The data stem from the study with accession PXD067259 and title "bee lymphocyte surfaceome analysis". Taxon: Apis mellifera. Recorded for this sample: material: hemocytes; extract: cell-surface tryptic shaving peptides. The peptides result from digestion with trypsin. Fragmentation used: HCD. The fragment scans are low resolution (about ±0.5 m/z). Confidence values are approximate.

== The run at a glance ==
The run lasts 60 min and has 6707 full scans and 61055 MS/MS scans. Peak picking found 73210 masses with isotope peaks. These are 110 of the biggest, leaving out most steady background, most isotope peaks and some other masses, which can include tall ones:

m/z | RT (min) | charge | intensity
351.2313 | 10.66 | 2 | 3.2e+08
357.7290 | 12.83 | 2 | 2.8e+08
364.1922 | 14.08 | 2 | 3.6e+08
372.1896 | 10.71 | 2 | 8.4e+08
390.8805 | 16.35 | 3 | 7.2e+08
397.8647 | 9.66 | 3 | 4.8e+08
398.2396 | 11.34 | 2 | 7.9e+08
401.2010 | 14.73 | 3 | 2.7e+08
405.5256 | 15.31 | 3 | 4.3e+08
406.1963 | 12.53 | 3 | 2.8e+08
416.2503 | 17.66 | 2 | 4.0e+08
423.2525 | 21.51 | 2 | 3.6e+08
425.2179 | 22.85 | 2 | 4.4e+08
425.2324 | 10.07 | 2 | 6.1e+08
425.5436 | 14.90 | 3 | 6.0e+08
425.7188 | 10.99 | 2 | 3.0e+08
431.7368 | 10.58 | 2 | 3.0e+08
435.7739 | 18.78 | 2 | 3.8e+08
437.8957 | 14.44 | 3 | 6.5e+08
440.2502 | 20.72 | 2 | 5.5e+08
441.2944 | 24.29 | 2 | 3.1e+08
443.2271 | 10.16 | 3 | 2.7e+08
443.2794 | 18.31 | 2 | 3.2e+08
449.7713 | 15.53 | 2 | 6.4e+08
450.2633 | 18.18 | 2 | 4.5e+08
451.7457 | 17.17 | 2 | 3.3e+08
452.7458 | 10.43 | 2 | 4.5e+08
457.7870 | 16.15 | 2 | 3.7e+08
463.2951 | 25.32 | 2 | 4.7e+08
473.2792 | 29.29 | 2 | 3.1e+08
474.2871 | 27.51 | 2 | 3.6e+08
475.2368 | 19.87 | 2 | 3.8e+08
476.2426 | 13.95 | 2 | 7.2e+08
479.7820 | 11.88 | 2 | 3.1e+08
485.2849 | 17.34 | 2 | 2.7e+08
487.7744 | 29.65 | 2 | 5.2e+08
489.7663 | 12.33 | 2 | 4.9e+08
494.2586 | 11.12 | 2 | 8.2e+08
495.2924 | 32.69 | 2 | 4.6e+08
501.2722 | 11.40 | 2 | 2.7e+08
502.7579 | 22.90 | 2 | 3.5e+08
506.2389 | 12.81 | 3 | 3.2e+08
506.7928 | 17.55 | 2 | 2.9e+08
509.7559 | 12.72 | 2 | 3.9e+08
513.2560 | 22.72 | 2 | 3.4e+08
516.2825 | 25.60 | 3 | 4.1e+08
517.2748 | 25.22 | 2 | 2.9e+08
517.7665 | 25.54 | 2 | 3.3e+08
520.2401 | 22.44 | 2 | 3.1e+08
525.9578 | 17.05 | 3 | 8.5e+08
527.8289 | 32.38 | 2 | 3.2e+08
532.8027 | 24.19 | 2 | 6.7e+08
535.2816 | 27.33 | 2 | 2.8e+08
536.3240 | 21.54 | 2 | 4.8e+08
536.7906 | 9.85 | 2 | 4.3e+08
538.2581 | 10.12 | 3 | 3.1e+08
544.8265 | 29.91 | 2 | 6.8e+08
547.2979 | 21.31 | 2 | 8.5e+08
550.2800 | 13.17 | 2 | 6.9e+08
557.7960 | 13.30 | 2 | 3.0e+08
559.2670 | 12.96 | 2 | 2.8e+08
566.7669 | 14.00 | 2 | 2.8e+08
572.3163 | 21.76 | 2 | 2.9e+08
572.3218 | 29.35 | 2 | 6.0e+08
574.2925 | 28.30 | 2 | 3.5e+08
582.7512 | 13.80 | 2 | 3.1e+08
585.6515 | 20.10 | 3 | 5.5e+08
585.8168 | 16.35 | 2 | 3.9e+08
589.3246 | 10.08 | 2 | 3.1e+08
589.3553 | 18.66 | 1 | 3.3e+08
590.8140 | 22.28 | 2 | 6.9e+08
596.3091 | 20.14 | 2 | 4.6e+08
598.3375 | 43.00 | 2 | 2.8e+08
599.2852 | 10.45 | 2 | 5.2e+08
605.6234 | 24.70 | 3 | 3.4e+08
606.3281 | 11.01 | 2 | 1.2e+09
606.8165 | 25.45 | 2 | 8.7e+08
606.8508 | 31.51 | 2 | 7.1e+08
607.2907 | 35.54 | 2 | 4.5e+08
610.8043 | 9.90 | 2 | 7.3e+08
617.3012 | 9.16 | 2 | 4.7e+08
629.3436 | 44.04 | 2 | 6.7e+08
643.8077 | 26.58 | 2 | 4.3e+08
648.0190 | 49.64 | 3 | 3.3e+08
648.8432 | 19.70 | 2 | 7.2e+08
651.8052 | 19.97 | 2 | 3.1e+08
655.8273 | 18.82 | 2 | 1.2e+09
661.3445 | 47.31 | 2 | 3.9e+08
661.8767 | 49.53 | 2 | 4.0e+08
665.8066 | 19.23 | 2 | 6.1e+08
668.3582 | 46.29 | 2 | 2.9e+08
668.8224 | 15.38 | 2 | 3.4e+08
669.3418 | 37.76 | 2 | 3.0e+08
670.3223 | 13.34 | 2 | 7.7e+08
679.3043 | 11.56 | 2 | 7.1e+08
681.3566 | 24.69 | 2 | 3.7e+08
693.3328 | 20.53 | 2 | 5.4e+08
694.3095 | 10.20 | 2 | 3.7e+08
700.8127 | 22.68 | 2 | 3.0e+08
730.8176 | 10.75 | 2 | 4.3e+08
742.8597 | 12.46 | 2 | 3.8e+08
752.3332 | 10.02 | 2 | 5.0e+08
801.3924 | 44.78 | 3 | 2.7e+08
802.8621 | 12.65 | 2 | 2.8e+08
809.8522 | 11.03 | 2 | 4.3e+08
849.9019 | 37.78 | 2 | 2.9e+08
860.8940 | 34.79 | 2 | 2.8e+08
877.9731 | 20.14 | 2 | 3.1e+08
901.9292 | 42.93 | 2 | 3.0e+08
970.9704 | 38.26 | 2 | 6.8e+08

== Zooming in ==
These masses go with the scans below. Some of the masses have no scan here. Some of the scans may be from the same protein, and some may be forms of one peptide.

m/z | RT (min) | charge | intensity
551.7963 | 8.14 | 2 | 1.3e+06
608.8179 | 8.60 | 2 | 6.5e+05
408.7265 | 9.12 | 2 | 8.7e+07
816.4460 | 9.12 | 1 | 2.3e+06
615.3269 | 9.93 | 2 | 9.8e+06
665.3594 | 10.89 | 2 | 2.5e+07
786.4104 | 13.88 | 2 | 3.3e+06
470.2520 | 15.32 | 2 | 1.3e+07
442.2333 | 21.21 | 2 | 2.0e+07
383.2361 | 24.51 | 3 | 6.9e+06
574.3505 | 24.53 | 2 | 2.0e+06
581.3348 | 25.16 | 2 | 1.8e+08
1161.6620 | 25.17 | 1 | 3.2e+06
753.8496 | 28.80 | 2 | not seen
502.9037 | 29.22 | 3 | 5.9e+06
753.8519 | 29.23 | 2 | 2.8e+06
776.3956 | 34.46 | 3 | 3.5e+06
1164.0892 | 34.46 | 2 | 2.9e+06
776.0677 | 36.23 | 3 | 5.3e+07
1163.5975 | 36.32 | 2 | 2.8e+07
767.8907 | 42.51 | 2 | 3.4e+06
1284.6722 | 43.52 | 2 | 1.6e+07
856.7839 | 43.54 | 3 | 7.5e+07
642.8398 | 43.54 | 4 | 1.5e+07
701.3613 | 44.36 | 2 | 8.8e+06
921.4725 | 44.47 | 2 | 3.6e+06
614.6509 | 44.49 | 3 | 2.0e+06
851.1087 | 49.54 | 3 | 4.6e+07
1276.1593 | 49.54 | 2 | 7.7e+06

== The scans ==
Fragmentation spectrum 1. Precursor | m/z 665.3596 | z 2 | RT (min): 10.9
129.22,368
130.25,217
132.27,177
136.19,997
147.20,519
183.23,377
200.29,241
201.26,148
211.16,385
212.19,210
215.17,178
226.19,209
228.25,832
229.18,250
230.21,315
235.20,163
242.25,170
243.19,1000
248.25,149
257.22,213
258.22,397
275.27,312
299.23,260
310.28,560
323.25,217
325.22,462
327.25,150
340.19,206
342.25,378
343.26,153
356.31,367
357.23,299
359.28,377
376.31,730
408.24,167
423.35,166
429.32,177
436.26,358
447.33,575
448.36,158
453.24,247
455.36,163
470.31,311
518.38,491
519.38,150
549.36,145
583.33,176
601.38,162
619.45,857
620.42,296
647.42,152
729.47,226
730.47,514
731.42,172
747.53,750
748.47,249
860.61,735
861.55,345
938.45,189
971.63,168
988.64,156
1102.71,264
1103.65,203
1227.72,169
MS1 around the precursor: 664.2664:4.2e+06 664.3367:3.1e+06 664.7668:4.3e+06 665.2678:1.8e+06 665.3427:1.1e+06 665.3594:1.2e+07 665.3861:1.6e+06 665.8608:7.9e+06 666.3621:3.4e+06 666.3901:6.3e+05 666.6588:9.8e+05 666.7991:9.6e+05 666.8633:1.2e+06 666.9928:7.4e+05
Match: LNNQLQTAATQK (0.99)
Protein: Apolipophorin-III-like protein (A4, A0A8U1C068)
Ion assignments: 147.20 y1, 275.27 y2, 376.31 y3, 447.33 y4, 518.38 y5, 619.45 y6, 310.28 y6(2+), 747.53 y7, 860.61 y8, 988.64 y9, 1102.71 y10, 228.25 b2, 342.25 b3, 470.31 b4, 583.33 b5, 129.22 y1-H2O, 257.22 y2-H2O, 359.28 y3-NH3, 429.32 y4-H2O, 601.38 y6-H2O, 729.47 y7-H2O, 971.63 y9-NH3, 211.16 b2-NH3, 325.22 b3-NH3, 453.24 b4-NH3, 200.29 a2, 448.36 y4 iso1, 519.38 y5 iso1, 620.42 y6 iso1, 748.47 y7 iso1, 861.55 y8 iso1, 1103.65 y10 iso1

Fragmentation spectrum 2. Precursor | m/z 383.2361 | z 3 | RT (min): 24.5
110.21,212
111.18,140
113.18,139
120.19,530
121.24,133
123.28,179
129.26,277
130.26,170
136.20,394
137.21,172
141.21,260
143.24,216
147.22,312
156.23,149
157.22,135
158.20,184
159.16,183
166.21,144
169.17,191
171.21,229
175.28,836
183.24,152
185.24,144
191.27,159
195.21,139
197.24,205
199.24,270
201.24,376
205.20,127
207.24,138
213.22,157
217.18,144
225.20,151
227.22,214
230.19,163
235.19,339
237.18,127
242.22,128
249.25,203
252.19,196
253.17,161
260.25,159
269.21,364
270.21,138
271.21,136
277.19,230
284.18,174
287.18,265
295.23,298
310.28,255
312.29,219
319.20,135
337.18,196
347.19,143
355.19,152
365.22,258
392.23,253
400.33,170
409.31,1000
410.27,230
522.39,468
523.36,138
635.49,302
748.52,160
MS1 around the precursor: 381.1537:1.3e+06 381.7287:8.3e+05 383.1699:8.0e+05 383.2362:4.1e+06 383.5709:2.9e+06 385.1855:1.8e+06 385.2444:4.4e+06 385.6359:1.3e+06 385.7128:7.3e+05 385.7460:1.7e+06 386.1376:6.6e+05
Match: IGTQLILPHR (0.85)
Protein: NADH dehydrogenase [ubiquinone] 1 alpha subcomplex subunit 9, mitochondrial (LOC551866, A0A7M7GKD0)
Ion assignments: 175.28 y1, 312.29 y2, 409.31 y3, 522.39 y4, 635.49 y5, 748.52 y6, 171.21 b2, 400.33 b4, 158.20 y1-NH3, 295.23 y2-NH3, 392.23 y3-NH3, 143.24 a2, 110.21 H immonium, 410.27 y3 iso1, 523.36 y4 iso1

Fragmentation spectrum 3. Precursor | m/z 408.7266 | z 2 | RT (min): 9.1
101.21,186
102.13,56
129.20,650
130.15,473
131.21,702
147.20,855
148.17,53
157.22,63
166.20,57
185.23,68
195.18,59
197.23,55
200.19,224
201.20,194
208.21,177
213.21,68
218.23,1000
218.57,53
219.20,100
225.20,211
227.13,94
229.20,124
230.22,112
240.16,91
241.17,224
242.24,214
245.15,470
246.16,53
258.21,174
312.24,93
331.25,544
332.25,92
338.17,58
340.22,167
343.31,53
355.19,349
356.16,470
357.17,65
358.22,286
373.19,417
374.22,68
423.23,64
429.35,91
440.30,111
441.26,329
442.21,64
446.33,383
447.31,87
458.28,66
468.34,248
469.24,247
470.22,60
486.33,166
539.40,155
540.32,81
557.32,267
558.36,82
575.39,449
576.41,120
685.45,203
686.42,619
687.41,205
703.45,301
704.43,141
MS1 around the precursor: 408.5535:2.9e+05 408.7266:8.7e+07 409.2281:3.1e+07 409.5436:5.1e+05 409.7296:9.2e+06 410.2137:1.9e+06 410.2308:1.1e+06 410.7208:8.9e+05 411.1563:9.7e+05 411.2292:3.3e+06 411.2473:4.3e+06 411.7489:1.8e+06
Match: IQEDLAK (0.99)
Protein: Apolipophorin-III-like protein (A4, A0A8U1C068)
Ion assignments: 147.20 y1, 218.23 y2, 331.25 y3, 446.33 y4, 575.39 y5, 703.45 y6, 242.24 b2, 486.33 b4, 129.20 y1-H2O, 200.19 y2-H2O, 429.35 y4-NH3, 557.32 y5-H2O, 685.45 y6-H2O, 225.20 b2-NH3, 468.34 b4-H2O, 343.31 a3, 458.28 a4, 447.31 y4 iso1, 576.41 y5 iso1, 704.43 y6 iso1

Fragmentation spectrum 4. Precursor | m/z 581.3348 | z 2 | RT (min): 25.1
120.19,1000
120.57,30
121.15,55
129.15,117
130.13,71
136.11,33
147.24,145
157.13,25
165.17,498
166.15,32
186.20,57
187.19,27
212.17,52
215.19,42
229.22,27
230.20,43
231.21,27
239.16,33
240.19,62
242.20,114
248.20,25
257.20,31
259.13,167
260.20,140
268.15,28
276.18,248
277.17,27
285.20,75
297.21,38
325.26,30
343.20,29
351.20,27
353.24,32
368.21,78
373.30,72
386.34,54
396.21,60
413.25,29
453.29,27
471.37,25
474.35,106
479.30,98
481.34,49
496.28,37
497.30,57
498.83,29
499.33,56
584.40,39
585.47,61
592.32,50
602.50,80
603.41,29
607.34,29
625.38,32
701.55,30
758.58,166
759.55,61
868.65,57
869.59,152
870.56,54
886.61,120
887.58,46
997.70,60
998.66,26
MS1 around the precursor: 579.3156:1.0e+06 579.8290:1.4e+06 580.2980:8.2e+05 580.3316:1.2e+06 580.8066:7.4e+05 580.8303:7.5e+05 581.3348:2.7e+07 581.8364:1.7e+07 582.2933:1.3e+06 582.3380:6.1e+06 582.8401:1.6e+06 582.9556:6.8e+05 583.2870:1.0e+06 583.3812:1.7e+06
Match: FQQGVQTLLK (0.99)
Protein: Apolipophorin-III-like protein (A4, A0A8U1C068)
Ion assignments: 147.24 y1, 260.20 y2, 373.30 y3, 474.35 y4, 602.50 y5, 701.55 y6, 758.58 y7, 886.61 y8, 276.18 b2, 129.15 y1-H2O, 242.20 y2-H2O, 584.40 y5-H2O, 585.47 y5-NH3, 868.65 y8-H2O, 869.59 y8-NH3, 259.13 b2-NH3, 248.20 a2, 603.41 y5 iso1, 759.55 y7 iso1, 870.56 y8-NH3 iso1, 887.58 y8 iso1

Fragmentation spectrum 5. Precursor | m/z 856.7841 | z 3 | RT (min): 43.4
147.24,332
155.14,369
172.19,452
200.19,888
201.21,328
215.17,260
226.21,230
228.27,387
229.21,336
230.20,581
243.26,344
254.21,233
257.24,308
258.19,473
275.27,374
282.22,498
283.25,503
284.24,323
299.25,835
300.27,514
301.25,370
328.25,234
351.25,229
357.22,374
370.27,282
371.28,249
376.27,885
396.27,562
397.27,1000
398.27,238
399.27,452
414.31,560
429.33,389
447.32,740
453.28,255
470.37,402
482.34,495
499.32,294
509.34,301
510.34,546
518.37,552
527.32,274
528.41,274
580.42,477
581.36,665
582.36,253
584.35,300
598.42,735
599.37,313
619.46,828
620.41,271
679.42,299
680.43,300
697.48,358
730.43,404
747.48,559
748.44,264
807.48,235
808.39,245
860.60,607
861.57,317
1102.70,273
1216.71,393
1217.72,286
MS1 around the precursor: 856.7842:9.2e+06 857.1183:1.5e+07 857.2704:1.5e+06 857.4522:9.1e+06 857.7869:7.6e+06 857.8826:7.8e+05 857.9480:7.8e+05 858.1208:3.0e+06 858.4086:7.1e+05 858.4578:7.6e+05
Against scan 1, the neutral mass is about 1238.63 Da heavier. The peaks in common include scan 1's y2, y3, y4, y5, y6, y7, y8 and y10.
Match: QAVDIAVQATQNLNNQLQTAATQK (0.99)
Protein: Apolipophorin-III-like protein (A4, A0A8U1C068)
Ion assignments: 147.24 y1, 275.27 y2, 376.27 y3, 447.32 y4, 518.37 y5, 619.46 y6, 747.48 y7, 860.60 y8, 1102.70 y10, 1216.71 y11, 200.19 b2, 299.25 b3, 414.31 b4, 527.32 b5, 598.42 b6, 697.48 b7, 257.24 y2-H2O, 396.27 b4-H2O, 509.34 b5-H2O, 580.42 b6-H2O, 679.42 b7-H2O, 807.48 b8-H2O, 172.19 a2, 499.32 a5 or b10(2+), 599.37 b6 iso1, 748.44 y7 iso1, 861.57 y8 iso1, 1217.72 y11 iso1

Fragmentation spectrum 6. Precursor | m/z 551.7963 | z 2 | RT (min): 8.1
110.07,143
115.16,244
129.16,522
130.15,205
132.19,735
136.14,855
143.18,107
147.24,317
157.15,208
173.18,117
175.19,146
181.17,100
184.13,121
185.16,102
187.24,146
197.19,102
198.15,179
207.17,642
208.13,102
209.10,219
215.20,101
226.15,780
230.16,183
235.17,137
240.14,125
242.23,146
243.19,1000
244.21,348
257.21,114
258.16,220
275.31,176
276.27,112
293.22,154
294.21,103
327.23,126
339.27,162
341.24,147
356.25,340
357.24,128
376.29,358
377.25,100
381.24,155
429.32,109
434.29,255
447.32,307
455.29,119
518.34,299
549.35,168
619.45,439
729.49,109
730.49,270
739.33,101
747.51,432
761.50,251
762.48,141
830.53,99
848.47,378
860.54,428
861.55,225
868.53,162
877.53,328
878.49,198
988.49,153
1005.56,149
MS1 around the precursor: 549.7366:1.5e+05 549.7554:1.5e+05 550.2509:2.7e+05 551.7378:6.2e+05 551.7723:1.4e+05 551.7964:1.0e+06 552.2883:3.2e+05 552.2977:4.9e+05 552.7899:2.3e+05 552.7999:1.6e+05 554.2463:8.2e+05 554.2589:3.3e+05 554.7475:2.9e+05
Against scan 1, the neutral mass is about 227.13 Da lighter. Recurring here: scan 1's y2, y3, y4, y5, y6, y7, y8 and y9. Shifted by that mass: scan 1's b4 to 243.19 (b2 here), b5 to 356.25 (b3 here).
Match: NQLQTAATQK (0.99)
Protein: Apolipophorin-III-like protein (A4, A0A8U1C068)
Ion assignments: 147.24 y1, 275.31 y2, 376.29 y3, 447.32 y4, 518.34 y5, 619.45 y6, 747.51 y7, 860.54 y8, 988.49 y9, 243.19 b2, 356.25 b3, 129.16 y1-H2O, 257.21 y2-H2O, 258.16 y2-NH3, 429.32 y4-H2O, 729.49 y7-H2O, 730.49 y7-NH3, 226.15 b2-NH3, 339.27 b3-NH3, 215.20 a2, 377.25 y3 iso1, 861.55 y8 iso1

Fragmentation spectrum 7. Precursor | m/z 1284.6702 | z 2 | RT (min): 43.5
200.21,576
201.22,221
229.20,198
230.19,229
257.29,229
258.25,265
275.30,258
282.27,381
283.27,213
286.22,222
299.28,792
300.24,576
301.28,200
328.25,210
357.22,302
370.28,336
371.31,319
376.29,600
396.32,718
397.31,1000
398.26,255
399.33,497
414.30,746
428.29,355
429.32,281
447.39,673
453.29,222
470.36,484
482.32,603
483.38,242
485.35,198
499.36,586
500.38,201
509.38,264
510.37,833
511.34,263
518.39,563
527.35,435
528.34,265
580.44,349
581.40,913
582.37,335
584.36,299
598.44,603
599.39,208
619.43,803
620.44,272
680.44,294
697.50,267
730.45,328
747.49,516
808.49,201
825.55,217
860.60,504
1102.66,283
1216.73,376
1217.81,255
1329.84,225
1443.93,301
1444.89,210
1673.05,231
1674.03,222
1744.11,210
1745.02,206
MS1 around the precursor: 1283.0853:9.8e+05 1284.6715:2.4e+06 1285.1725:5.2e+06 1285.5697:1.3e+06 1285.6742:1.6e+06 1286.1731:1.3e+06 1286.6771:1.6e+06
Same neutral mass as scan 5, in a different charge state and at about the same time. Shared peaks include that scan's y3, y4, y5, y6, y7, y8, y10 and y11.
Match: QAVDIAVQATQNLNNQLQTAATQK (0.99)
Protein: Apolipophorin-III-like protein (A4, A0A8U1C068)
Ion assignments: 275.30 y2, 376.29 y3, 447.39 y4, 518.39 y5, 619.43 y6, 747.49 y7, 860.60 y8, 1102.66 y10, 1216.73 y11, 1329.84 y12, 1443.93 y13, 1673.05 y15, 1744.11 y16, 200.21 b2, 299.28 b3, 414.30 b4, 527.35 b5, 598.44 b6, 697.50 b7, 825.55 b8, 257.29 y2-H2O, 258.25 y2-NH3, 730.45 y7-NH3, 282.27 b3-NH3, 396.32 b4-H2O, 397.31 b4-NH3, 509.38 b5-H2O, 510.37 b5-NH3, 580.44 b6-H2O, 581.40 b6-NH3, 680.44 b7-NH3, 808.49 b8-NH3, 499.36 a5, 398.26 b4-NH3 iso1, 511.34 b5-NH3 iso1, 582.37 b6-NH3 iso1, 599.39 b6 iso1, 620.44 y6 iso1, 1217.81 y11 iso1, 1444.89 y13 iso1, 1674.03 y15 iso1, 1745.02 y16 iso1

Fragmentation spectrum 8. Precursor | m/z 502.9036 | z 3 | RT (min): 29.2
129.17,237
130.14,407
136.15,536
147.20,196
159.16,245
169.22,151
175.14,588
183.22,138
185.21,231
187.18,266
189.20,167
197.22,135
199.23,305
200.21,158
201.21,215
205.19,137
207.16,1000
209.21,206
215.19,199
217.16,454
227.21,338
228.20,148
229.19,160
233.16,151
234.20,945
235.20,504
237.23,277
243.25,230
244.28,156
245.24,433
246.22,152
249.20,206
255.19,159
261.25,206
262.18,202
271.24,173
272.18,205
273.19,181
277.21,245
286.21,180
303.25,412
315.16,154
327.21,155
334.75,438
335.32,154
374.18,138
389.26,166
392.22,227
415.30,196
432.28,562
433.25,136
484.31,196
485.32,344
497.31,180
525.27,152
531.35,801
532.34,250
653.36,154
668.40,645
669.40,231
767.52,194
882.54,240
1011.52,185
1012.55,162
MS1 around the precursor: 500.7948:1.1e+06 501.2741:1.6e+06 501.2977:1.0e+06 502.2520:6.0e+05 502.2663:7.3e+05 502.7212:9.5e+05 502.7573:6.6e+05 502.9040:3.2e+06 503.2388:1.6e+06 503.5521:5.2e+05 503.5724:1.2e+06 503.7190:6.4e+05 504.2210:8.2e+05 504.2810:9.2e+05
Match: NFSFEDVHVEGAR (0.99)
Protein: NADH dehydrogenase [ubiquinone] 1 alpha subcomplex subunit 9, mitochondrial (LOC551866, A0A7M7GKD0)
Ion assignments: 175.14 y1, 246.22 y2, 303.25 y3, 432.28 y4, 531.35 y5, 668.40 y6, 334.75 y6(2+), 767.52 y7, 882.54 y8, 1011.52 y9, 229.19 y2-NH3, 286.21 y3-NH3, 234.20 a2, 433.25 y4 iso1, 532.34 y5 iso1, 669.40 y6 iso1

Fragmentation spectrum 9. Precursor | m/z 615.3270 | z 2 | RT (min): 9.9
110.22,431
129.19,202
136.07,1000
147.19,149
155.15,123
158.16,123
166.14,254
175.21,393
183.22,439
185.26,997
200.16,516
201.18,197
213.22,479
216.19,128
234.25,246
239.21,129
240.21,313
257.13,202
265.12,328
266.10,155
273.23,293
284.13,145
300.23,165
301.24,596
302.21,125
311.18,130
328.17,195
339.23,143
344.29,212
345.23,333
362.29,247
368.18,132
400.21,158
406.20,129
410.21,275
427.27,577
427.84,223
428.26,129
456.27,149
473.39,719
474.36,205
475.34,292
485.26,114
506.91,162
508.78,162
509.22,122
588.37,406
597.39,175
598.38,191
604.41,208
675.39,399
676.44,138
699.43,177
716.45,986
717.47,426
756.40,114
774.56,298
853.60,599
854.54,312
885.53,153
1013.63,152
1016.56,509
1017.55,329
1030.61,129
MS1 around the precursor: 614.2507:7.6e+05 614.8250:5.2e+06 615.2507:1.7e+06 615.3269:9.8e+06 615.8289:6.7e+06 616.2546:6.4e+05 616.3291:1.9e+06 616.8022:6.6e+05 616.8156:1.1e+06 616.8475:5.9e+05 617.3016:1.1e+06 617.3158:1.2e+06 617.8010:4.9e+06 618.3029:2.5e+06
Match: AQQQVAELQSK (0.99)
Protein: Apolipophorin-III-like protein (A4, A0A8U1C068)
Ion assignments: 147.19 y1, 234.25 y2, 362.29 y3, 475.34 y4, 604.41 y5, 675.39 y6, 774.56 y7, 1030.61 y9, 200.16 b2, 328.17 b3, 456.27 b4, 129.19 y1-H2O, 216.19 y2-H2O, 344.29 y3-H2O, 756.40 y7-H2O, 885.53 y8-NH3, 1013.63 y9-NH3, 311.18 b3-NH3, 300.23 a3, 676.44 y6 iso1

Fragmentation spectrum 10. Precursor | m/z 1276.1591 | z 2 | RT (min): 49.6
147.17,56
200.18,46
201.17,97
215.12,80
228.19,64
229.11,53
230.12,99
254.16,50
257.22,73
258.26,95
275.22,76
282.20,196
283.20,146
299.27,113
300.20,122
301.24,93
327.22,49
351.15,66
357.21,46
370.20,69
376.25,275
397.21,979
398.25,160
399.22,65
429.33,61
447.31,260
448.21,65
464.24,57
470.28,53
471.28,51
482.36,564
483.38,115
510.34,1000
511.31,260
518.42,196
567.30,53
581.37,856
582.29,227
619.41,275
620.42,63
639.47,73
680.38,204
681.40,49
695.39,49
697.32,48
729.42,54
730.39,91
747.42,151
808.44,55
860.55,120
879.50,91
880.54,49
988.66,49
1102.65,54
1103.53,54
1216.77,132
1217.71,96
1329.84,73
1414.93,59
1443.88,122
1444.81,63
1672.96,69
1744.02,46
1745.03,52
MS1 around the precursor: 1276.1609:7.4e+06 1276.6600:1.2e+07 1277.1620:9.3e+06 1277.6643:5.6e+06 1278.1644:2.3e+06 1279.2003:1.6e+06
Against scan 7, this peptide measures about 17.02 Da lighter. The peaks in common include scan 7's y7, y8, y10, y11, y12, y13, y15 and y16. Moved by the same mass: scan 7's b3 to 282.20, b4 to 397.21, b5 to 510.34, b6 to 581.37, b7 to 680.38.
Match: [Gln->pyro-Glu]-QAVDIAVQATQNLNNQLQTAATQK (0.99)
Protein: Apolipophorin-III-like protein (A4, A0A8U1C068)
Ion assignments: 147.17 y1, 275.22 y2, 376.25 y3, 447.31 y4, 518.42 y5, 619.41 y6, 747.42 y7, 860.55 y8, 988.66 y9, 1102.65 y10, 1216.77 y11, 1329.84 y12, 1443.88 y13, 1672.96 y15, 1744.02 y16, 282.20 b3, 397.21 b4, 510.34 b5, 581.37 b6, 680.38 b7, 808.44 b8, 879.50 b9, 257.22 y2-H2O, 258.26 y2-NH3, 429.33 y4-H2O, 729.42 y7-H2O, 730.39 y7-NH3, 254.16 a3, 482.36 a5, 398.25 b4 iso1, 448.21 y4 iso1, 511.31 b5 iso1, 582.29 b6 iso1, 620.42 y6 iso1, 681.40 b7 iso1, 880.54 b9 iso1, 1217.71 y11 iso1, 1444.81 y13 iso1, 1745.03 y16 iso1

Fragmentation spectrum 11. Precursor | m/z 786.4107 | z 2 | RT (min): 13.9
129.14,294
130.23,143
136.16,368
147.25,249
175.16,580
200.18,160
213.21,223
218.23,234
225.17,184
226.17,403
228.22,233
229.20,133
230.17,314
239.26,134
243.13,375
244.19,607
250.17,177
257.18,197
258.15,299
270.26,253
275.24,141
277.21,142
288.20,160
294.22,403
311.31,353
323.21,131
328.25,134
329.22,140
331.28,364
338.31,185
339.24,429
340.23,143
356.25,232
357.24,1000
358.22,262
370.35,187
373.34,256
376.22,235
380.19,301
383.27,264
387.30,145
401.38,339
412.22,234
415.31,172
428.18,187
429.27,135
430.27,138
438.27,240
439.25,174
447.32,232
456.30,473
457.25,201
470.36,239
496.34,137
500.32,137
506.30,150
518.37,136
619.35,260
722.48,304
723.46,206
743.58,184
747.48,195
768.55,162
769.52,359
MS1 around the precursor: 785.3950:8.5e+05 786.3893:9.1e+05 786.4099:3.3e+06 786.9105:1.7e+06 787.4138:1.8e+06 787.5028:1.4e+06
Compared with scan 1, this peptide measures about 242.10 Da heavier. Recurring here: that scan's y1, y2, y3, y4, y5, y6 and y7. Moved by the same mass: that scan's b2 to 470.36 (b4 here).
Match: QNLNNQLQTAATQK (0.99)
Protein: Apolipophorin-III-like protein (A4, A0A8U1C068)
Ion assignments: 147.25 y1, 275.24 y2, 376.22 y3, 447.32 y4, 518.37 y5, 619.35 y6, 747.48 y7, 722.48 y13(2+), 243.13 b2, 356.25 b3, 470.36 b4, 129.14 y1-H2O, 257.18 y2-H2O, 258.15 y2-NH3, 430.27 y4-NH3, 500.32 y5-H2O, 225.17 b2-H2O, 226.17 b2-NH3, 338.31 b3-H2O, 339.24 b3-NH3, 328.25 a3

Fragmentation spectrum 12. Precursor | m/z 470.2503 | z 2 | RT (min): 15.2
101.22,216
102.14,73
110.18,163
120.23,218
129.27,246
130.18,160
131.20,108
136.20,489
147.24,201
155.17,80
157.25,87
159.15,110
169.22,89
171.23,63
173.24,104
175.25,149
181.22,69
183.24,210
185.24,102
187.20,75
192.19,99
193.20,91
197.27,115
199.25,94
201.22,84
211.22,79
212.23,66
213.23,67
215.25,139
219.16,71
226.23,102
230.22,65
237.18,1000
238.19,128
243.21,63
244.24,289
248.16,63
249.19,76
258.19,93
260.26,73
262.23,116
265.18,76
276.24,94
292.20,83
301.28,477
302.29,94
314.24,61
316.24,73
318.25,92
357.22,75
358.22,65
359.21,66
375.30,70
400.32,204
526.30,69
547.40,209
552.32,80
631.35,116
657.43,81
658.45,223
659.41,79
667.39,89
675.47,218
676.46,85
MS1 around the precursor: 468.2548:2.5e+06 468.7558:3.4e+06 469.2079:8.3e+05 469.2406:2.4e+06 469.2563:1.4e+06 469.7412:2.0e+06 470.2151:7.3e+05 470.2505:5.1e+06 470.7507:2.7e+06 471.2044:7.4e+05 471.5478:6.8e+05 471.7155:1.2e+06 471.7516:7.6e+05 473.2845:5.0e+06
Match: TYQFVGPK (0.98)
Protein: NADH dehydrogenase [ubiquinone] 1 alpha subcomplex subunit 9, mitochondrial (LOC551866, A0A7M7GKD0)
Ion assignments: 147.24 y1, 244.24 y2, 301.28 y3, 400.32 y4, 547.40 y5, 675.47 y6, 265.18 b2, 226.23 y2-H2O, 658.45 y6-NH3, 248.16 b2-NH3, 375.30 b3-H2O, 237.18 a2, 120.23 F immonium, 136.20 Y immonium, 659.41 y6-NH3 iso1, 676.46 y6 iso1

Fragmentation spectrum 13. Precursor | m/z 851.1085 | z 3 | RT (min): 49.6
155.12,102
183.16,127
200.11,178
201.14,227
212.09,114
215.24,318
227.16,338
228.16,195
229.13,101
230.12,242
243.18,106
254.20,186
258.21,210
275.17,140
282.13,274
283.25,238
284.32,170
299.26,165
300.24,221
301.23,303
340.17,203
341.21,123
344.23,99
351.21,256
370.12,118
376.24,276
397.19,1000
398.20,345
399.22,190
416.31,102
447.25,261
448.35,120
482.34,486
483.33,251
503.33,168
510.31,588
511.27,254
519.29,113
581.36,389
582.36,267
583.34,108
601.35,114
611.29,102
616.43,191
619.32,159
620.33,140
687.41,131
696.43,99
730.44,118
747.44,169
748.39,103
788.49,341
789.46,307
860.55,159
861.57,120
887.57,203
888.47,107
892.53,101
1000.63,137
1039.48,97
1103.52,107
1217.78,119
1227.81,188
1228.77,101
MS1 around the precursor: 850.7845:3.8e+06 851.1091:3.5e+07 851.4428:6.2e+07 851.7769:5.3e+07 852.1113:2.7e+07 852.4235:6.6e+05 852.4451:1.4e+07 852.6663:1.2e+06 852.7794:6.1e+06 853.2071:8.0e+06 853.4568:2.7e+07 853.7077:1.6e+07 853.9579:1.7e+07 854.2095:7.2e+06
The same neutral mass as scan 10, at another charge and at about the same time. Recurring here: that scan's b5, b6, y2, y3, y4, y6, y7 and y8.
Match: [Gln->pyro-Glu]-QAVDIAVQATQNLNNQLQTAATQK (0.90)
Protein: Apolipophorin-III-like protein (A4, A0A8U1C068)
Ion assignments: 275.17 y2, 376.24 y3, 447.25 y4, 619.32 y6, 747.44 y7, 860.55 y8, 183.16 b2, 282.13 b3, 397.19 b4, 510.31 b5, 581.36 b6, 258.21 y2-NH3, 601.35 y6-H2O, 730.44 y7-NH3, 155.12 a2, 254.20 a3, 398.20 b4 iso1, 511.27 b5 iso1, 748.39 y7 iso1

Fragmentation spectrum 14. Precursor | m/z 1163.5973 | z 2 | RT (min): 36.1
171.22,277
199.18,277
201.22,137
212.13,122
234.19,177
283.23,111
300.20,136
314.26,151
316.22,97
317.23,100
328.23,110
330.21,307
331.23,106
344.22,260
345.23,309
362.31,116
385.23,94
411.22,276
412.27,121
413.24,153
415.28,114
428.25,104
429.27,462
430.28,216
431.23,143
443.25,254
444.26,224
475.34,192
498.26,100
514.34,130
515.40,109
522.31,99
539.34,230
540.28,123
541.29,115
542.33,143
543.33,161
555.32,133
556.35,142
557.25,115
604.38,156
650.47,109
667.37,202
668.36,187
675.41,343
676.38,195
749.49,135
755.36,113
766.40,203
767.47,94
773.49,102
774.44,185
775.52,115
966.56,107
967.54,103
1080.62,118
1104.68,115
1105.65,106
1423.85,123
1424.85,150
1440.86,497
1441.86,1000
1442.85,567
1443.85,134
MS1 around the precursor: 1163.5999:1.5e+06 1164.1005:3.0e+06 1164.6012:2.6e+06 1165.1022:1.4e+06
Compared with scan 9, this peptide measures about 1096.54 Da heavier. The peaks in common include scan 9's y2, y3, y4, y5, y6 and y7. Moved by the same mass: scan 9's b3 to 1424.85 (b14 here).
Match: VVDDISSGIPNAQQQVAELQSK (0.99)
Protein: Apolipophorin-III-like protein (A4, A0A8U1C068)
Ion assignments: 234.19 y2, 362.31 y3, 475.34 y4, 604.38 y5, 675.41 y6, 774.44 y7, 1440.86 y13, 199.18 b2, 314.26 b3, 429.27 b4, 542.33 b5, 773.49 b8, 1424.85 b14, 344.22 y3-H2O, 345.23 y3-NH3, 411.22 b4-H2O, 755.36 b8-H2O, 1080.62 b11-NH3, 171.22 a2, 514.34 a5, 676.38 y6 iso1, 775.52 y7 iso1

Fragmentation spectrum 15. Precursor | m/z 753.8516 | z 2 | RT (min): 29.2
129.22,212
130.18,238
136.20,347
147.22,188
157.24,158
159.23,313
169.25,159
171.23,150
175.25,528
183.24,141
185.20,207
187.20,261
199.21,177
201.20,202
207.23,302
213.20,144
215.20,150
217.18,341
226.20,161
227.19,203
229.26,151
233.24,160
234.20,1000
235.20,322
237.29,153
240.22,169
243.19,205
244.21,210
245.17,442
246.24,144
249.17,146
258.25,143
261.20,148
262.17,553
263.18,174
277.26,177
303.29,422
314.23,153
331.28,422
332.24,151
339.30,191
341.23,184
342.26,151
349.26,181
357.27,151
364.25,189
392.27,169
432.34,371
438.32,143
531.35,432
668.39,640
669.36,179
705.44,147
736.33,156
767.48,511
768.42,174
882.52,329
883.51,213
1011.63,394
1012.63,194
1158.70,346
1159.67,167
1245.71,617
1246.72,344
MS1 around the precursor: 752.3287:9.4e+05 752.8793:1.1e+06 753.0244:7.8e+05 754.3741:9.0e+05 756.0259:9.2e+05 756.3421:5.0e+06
The same neutral mass as scan 8, in a different charge state and at about the same time. Shared peaks include that scan's y2, y3, y4, y5, y6, y7, y8 and y9.
Match: NFSFEDVHVEGAR (0.99)
Protein: NADH dehydrogenase [ubiquinone] 1 alpha subcomplex subunit 9, mitochondrial (LOC551866, A0A7M7GKD0)
Ion assignments: 175.25 y1, 246.24 y2, 303.29 y3, 432.34 y4, 531.35 y5, 668.39 y6, 767.48 y7, 882.52 y8, 1011.63 y9, 1158.70 y10, 1245.71 y11, 262.17 b2, 349.26 b3, 157.24 y1-H2O, 229.26 y2-NH3, 244.21 b2-H2O, 245.17 b2-NH3, 331.28 b3-H2O, 234.20 a2, 669.36 y6 iso1, 768.42 y7 iso1, 883.51 y8 iso1, 1012.63 y9 iso1, 1159.67 y10 iso1, 1246.72 y11 iso1

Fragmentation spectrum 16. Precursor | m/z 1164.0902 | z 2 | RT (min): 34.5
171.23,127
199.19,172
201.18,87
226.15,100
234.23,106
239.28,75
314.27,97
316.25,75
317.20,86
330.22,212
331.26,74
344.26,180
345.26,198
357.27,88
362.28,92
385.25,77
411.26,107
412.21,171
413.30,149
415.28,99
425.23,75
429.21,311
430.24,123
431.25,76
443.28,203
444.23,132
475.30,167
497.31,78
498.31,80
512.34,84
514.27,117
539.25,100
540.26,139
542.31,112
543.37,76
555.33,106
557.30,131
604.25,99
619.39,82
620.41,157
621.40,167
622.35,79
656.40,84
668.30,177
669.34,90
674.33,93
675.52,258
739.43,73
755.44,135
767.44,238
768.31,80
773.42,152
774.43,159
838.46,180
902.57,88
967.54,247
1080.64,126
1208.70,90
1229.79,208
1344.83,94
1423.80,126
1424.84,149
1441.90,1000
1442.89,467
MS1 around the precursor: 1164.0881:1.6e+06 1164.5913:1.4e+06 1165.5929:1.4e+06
Relative to scan 14, the neutral mass is about 0.99 Da heavier. Recurring here: scan 14's b5, b8, y2, y3, y4, y5, y6 and y7.
Match: VVDDISSGIPN[Deamidated]AQQQVAELQSK (0.85) or VVDDISSGIPNAQQ[Deamidated]QVAELQSK (0.05) or VVDDISSGIPNAQ[Deamidated]QQVAELQSK (0.05)
Too few site-determining ions to place the modification firmly.
Protein: Apolipophorin-III-like protein (A4, A0A8U1C068)
Ion assignments under the best match: 234.23 y2, 362.28 y3, 475.30 y4, 604.25 y5, 675.52 y6, 774.43 y7, 902.57 y8, 1229.79 y11, 1344.83 y12, 1441.90 y13, 199.19 b2, 314.27 b3, 429.21 b4, 542.31 b5, 773.42 b8, 344.26 y3-H2O, 345.26 y3-NH3, 1423.80 y13-H2O, 411.26 b4-H2O, 755.44 b8-H2O, 1080.64 b11-H2O, 171.23 a2, 514.27 a5, 430.24 b4 iso1, 1442.89 y13 iso1

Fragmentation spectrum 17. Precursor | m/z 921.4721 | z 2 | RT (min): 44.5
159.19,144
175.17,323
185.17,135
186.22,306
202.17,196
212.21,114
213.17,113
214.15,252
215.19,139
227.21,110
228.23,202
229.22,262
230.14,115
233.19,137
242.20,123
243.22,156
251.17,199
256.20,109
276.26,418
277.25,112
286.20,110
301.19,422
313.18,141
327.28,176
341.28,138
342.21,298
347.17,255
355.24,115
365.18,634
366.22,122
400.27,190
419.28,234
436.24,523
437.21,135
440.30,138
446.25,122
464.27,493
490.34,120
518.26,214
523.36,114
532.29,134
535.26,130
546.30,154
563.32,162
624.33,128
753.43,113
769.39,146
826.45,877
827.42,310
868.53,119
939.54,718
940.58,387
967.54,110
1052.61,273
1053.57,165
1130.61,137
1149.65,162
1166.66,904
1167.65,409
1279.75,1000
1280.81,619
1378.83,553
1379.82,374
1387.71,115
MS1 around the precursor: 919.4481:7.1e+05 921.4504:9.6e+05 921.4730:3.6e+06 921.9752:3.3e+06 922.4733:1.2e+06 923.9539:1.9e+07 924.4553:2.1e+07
Match: YSNVVINLIGSNYETR (0.99)
Protein: NADH dehydrogenase [ubiquinone] 1 alpha subcomplex subunit 9, mitochondrial (LOC551866, A0A7M7GKD0)
Ion assignments: 175.17 y1, 276.26 y2, 769.39 y6, 826.45 y7, 939.54 y8, 1052.61 y9, 1166.66 y10, 1279.75 y11, 1378.83 y12, 251.17 b2, 365.18 b3, 464.27 b4, 563.32 b5, 1149.65 y10-NH3, 233.19 b2-H2O, 347.17 b3-H2O, 446.25 b4-H2O, 546.30 b5-NH3, 436.24 a4, 535.26 a5, 366.22 b3 iso1, 827.42 y7 iso1, 940.58 y8 iso1, 1053.57 y9 iso1, 1167.65 y10 iso1, 1280.81 y11 iso1, 1379.82 y12 iso1

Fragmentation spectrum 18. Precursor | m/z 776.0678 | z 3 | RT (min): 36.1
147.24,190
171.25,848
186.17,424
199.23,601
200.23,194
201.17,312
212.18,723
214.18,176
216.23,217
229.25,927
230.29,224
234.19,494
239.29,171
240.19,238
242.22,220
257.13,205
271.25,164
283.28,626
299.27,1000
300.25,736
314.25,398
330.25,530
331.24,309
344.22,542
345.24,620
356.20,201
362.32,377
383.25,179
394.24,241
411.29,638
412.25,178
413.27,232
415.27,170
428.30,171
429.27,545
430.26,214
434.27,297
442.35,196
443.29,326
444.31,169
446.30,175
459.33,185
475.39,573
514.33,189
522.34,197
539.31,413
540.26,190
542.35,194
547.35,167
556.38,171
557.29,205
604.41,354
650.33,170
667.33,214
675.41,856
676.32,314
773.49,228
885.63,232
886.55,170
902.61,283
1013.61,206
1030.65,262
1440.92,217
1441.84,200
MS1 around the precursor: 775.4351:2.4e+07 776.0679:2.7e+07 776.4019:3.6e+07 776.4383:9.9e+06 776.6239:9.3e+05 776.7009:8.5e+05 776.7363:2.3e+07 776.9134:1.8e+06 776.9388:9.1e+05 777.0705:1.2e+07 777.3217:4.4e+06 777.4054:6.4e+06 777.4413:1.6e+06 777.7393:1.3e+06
The same neutral mass as scan 14, in a different charge state and at about the same time. Recurring here: that scan's b5, b8, y2, y3, y4, y5, y6 and y13.
Match: VVDDISSGIPNAQQQVAELQSK (0.99)
Protein: Apolipophorin-III-like protein (A4, A0A8U1C068)
Ion assignments: 147.24 y1, 234.19 y2, 362.32 y3, 475.39 y4, 604.41 y5, 675.41 y6, 902.61 y8, 1030.65 y9, 1440.92 y13, 199.23 b2, 314.25 b3, 429.27 b4, 542.35 b5, 773.49 b8, 216.23 y2-H2O, 345.24 y3-NH3, 885.63 y8-NH3, 1013.61 y9-NH3, 411.29 b4-H2O, 171.25 a2, 514.33 a5, 412.25 b4-H2O iso1, 430.26 b4 iso1, 676.32 y6 iso1, 1441.84 y13 iso1

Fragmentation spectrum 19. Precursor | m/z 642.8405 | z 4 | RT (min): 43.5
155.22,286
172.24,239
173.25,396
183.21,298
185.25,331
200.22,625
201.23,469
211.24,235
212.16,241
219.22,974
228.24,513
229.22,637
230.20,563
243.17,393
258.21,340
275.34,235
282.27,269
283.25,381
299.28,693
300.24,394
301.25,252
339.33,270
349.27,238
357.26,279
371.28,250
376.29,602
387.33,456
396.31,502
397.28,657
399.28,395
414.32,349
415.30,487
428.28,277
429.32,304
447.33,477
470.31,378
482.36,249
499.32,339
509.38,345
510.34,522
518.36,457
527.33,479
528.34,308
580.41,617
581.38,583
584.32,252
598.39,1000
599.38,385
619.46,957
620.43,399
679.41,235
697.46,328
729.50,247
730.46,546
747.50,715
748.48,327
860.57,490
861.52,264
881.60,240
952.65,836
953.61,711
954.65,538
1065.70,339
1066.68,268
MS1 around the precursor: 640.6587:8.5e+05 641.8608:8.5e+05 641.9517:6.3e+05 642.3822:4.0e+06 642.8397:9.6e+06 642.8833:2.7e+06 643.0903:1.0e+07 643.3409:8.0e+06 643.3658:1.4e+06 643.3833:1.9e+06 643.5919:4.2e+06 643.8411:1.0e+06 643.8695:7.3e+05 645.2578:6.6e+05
Same neutral mass as scan 5, in a different charge state and at about the same time. Recurring here: scan 5's b7, y2, y3, y4, y5, y6, y7 and y8.
Match: QAVDIAVQATQNLNNQLQTAATQK (0.99)
Protein: Apolipophorin-III-like protein (A4, A0A8U1C068)
Ion assignments: 275.34 y2, 376.29 y3, 447.33 y4, 518.36 y5, 619.46 y6, 747.50 y7, 860.57 y8, 200.22 b2, 299.28 b3, 414.32 b4, 527.33 b5, 598.39 b6, 697.46 b7, 349.27 b7(2+), 729.50 y7-H2O, 183.21 b2-NH3, 282.27 b3-NH3, 396.31 b4-H2O, 509.38 b5-H2O, 580.41 b6-H2O, 679.41 b7-H2O, 172.24 a2, 599.38 b6 iso1, 748.48 y7 iso1, 861.52 y8 iso1

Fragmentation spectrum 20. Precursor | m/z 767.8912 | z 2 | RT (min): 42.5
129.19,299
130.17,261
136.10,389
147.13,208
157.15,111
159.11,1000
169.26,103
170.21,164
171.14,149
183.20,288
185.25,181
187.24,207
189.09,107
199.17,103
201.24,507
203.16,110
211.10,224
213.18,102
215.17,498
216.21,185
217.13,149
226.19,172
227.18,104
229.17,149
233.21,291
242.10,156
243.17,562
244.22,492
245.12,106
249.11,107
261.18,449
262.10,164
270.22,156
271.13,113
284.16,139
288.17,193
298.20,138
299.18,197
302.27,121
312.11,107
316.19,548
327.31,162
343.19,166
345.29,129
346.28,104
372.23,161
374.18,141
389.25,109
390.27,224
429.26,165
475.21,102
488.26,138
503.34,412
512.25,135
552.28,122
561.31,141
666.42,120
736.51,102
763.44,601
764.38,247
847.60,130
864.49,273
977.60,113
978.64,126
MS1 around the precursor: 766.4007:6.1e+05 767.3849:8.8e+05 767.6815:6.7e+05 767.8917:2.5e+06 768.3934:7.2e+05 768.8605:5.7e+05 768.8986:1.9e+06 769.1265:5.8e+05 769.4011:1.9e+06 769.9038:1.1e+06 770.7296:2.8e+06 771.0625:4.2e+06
Match: IEWEITPYIENK (0.99)
Protein: NADH dehydrogenase [ubiquinone] 1 alpha subcomplex subunit 9, mitochondrial (LOC551866, A0A7M7GKD0)
Ion assignments: 147.13 y1, 261.18 y2, 390.27 y3, 503.34 y4, 666.42 y5, 763.44 y6, 864.49 y7, 977.60 y8, 243.17 b2, 429.26 b3, 129.19 y1-H2O, 372.23 y3-H2O, 215.17 a2, 136.10 Y immonium, 159.11 W immonium, 764.38 y6 iso1

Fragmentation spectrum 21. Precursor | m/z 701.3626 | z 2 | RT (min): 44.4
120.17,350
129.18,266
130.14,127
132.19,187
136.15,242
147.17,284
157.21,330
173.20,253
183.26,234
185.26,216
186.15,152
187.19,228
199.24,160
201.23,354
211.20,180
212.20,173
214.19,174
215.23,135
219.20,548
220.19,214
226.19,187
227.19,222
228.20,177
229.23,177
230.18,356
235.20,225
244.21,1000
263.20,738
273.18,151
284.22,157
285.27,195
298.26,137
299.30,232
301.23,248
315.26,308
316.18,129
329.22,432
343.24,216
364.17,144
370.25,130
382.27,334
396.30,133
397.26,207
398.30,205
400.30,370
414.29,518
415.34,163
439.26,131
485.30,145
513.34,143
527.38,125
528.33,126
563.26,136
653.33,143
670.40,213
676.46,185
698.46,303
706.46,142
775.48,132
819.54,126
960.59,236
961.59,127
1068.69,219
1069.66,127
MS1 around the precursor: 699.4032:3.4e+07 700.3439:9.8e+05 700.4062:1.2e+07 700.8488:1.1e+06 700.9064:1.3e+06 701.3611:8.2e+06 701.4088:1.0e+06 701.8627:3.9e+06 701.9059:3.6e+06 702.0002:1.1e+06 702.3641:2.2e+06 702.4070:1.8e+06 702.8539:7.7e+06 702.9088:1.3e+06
Match: VGGDLGQVLYHPF (0.99)
Protein: NADH dehydrogenase [ubiquinone] 1 alpha subcomplex subunit 9, mitochondrial (LOC551866, A0A7M7GKD0)
Ion assignments: 263.20 y2, 400.30 y3, 563.26 y4, 676.46 y5, 775.48 y6, 960.59 y8, 157.21 b2, 214.19 b3, 329.22 b4, 382.27 y3-H2O, 129.18 a2, 301.23 a4, 414.29 a5, 120.17 F immonium, 136.15 Y immonium, 961.59 y8 iso1

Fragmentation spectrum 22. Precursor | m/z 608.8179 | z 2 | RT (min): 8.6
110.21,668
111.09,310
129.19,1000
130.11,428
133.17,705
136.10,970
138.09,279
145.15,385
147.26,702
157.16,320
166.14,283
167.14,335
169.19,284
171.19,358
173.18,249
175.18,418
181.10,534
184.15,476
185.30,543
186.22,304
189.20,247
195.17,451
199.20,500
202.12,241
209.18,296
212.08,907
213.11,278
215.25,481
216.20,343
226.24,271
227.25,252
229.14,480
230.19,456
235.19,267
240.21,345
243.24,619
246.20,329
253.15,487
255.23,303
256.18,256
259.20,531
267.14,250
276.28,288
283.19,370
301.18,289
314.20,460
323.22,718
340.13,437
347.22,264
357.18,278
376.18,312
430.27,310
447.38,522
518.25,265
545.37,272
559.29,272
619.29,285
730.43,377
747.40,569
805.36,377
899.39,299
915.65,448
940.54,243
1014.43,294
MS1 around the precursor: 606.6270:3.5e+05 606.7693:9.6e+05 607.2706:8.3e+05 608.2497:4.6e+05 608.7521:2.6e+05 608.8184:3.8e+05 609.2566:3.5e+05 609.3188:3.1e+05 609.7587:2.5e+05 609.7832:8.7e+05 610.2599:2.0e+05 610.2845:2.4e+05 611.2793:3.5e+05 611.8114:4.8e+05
Compared with scan 1, the neutral mass is about 113.08 Da lighter. The peaks in common include that scan's y1, y3, y4, y5, y6 and y7. Moved by the same mass: scan 1's b3 to 229.14 (b2 here), b4 to 357.18 (b3 here).
Match: NNQLQTAATQK (0.99)
Protein: Apolipophorin-III-like protein (A4, A0A8U1C068)
Ion assignments: 147.26 y1, 376.18 y3, 447.38 y4, 518.25 y5, 619.29 y6, 747.40 y7, 229.14 b2, 357.18 b3, 129.19 y1-H2O

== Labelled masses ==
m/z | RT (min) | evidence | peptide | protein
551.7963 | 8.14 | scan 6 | NQLQTAATQK | Apolipophorin-III-like protein (A0A8U1C068)
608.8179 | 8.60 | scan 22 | NNQLQTAATQK | Apolipophorin-III-like protein (A0A8U1C068)
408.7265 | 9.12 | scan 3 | IQEDLAK | Apolipophorin-III-like protein (A0A8U1C068)
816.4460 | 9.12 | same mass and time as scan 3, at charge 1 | IQEDLAK | Apolipophorin-III-like protein (A0A8U1C068)
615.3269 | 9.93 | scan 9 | AQQQVAELQSK | Apolipophorin-III-like protein (A0A8U1C068)
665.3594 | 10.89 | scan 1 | LNNQLQTAATQK | Apolipophorin-III-like protein (A0A8U1C068)
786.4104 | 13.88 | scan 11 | QNLNNQLQTAATQK | Apolipophorin-III-like protein (A0A8U1C068)
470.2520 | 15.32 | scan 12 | TYQFVGPK | NADH dehydrogenase [ubiquinone] 1 alpha subcomplex subunit 9, mitochondrial (A0A7M7GKD0)
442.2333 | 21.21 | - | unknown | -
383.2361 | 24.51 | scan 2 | IGTQLILPHR | NADH dehydrogenase [ubiquinone] 1 alpha subcomplex subunit 9, mitochondrial (A0A7M7GKD0)
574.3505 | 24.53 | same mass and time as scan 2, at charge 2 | IGTQLILPHR | NADH dehydrogenase [ubiquinone] 1 alpha subcomplex subunit 9, mitochondrial (A0A7M7GKD0)
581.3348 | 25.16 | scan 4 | FQQGVQTLLK | Apolipophorin-III-like protein (A0A8U1C068)
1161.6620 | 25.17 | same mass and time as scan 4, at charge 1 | FQQGVQTLLK | Apolipophorin-III-like protein (A0A8U1C068)
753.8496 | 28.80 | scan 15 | NFSFEDVHVEGAR | NADH dehydrogenase [ubiquinone] 1 alpha subcomplex subunit 9, mitochondrial (A0A7M7GKD0)
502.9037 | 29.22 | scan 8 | NFSFEDVHVEGAR | NADH dehydrogenase [ubiquinone] 1 alpha subcomplex subunit 9, mitochondrial (A0A7M7GKD0)
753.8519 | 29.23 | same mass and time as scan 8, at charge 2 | NFSFEDVHVEGAR | NADH dehydrogenase [ubiquinone] 1 alpha subcomplex subunit 9, mitochondrial (A0A7M7GKD0)
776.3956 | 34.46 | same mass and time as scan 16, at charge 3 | VVDDISSGIPN[Deamidated]AQQQVAELQSK (site uncertain) | Apolipophorin-III-like protein (A0A8U1C068)
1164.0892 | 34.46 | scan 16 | VVDDISSGIPN[Deamidated]AQQQVAELQSK (site uncertain) | Apolipophorin-III-like protein (A0A8U1C068)
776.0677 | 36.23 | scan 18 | VVDDISSGIPNAQQQVAELQSK | Apolipophorin-III-like protein (A0A8U1C068)
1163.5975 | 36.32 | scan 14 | VVDDISSGIPNAQQQVAELQSK | Apolipophorin-III-like protein (A0A8U1C068)
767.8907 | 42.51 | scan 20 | IEWEITPYIENK | NADH dehydrogenase [ubiquinone] 1 alpha subcomplex subunit 9, mitochondrial (A0A7M7GKD0)
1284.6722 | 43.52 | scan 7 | QAVDIAVQATQNLNNQLQTAATQK | Apolipophorin-III-like protein (A0A8U1C068)
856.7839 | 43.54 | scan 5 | QAVDIAVQATQNLNNQLQTAATQK | Apolipophorin-III-like protein (A0A8U1C068)
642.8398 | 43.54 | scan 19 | QAVDIAVQATQNLNNQLQTAATQK | Apolipophorin-III-like protein (A0A8U1C068)
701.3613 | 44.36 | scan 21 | VGGDLGQVLYHPF | NADH dehydrogenase [ubiquinone] 1 alpha subcomplex subunit 9, mitochondrial (A0A7M7GKD0)
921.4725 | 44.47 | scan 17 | YSNVVINLIGSNYETR | NADH dehydrogenase [ubiquinone] 1 alpha subcomplex subunit 9, mitochondrial (A0A7M7GKD0)
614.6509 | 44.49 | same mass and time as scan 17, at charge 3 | YSNVVINLIGSNYETR | NADH dehydrogenase [ubiquinone] 1 alpha subcomplex subunit 9, mitochondrial (A0A7M7GKD0)
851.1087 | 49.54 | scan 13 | [Gln->pyro-Glu]-QAVDIAVQATQNLNNQLQTAATQK | Apolipophorin-III-like protein (A0A8U1C068)
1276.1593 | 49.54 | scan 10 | [Gln->pyro-Glu]-QAVDIAVQATQNLNNQLQTAATQK | Apolipophorin-III-like protein (A0A8U1C068)

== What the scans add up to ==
- Scans 1, 3, 4, 5, 6, 7, 9, 10, 11, 13, 14, 16, 18, 19 and 22: 9 peptides of Apolipophorin-III-like protein (A4, A0A8U1C068). These scans cover residues 112-143, 159-165 and 169-192 of its 193 residues.
- Scans 2, 8, 12, 15, 17, 20 and 21: 6 peptides of NADH dehydrogenase [ubiquinone] 1 alpha subcomplex subunit 9, mitochondrial (LOC551866, A0A7M7GKD0). These scans cover residues 81-90, 101-113, 127-155, 276-283 and 371-382 of its 401 residues.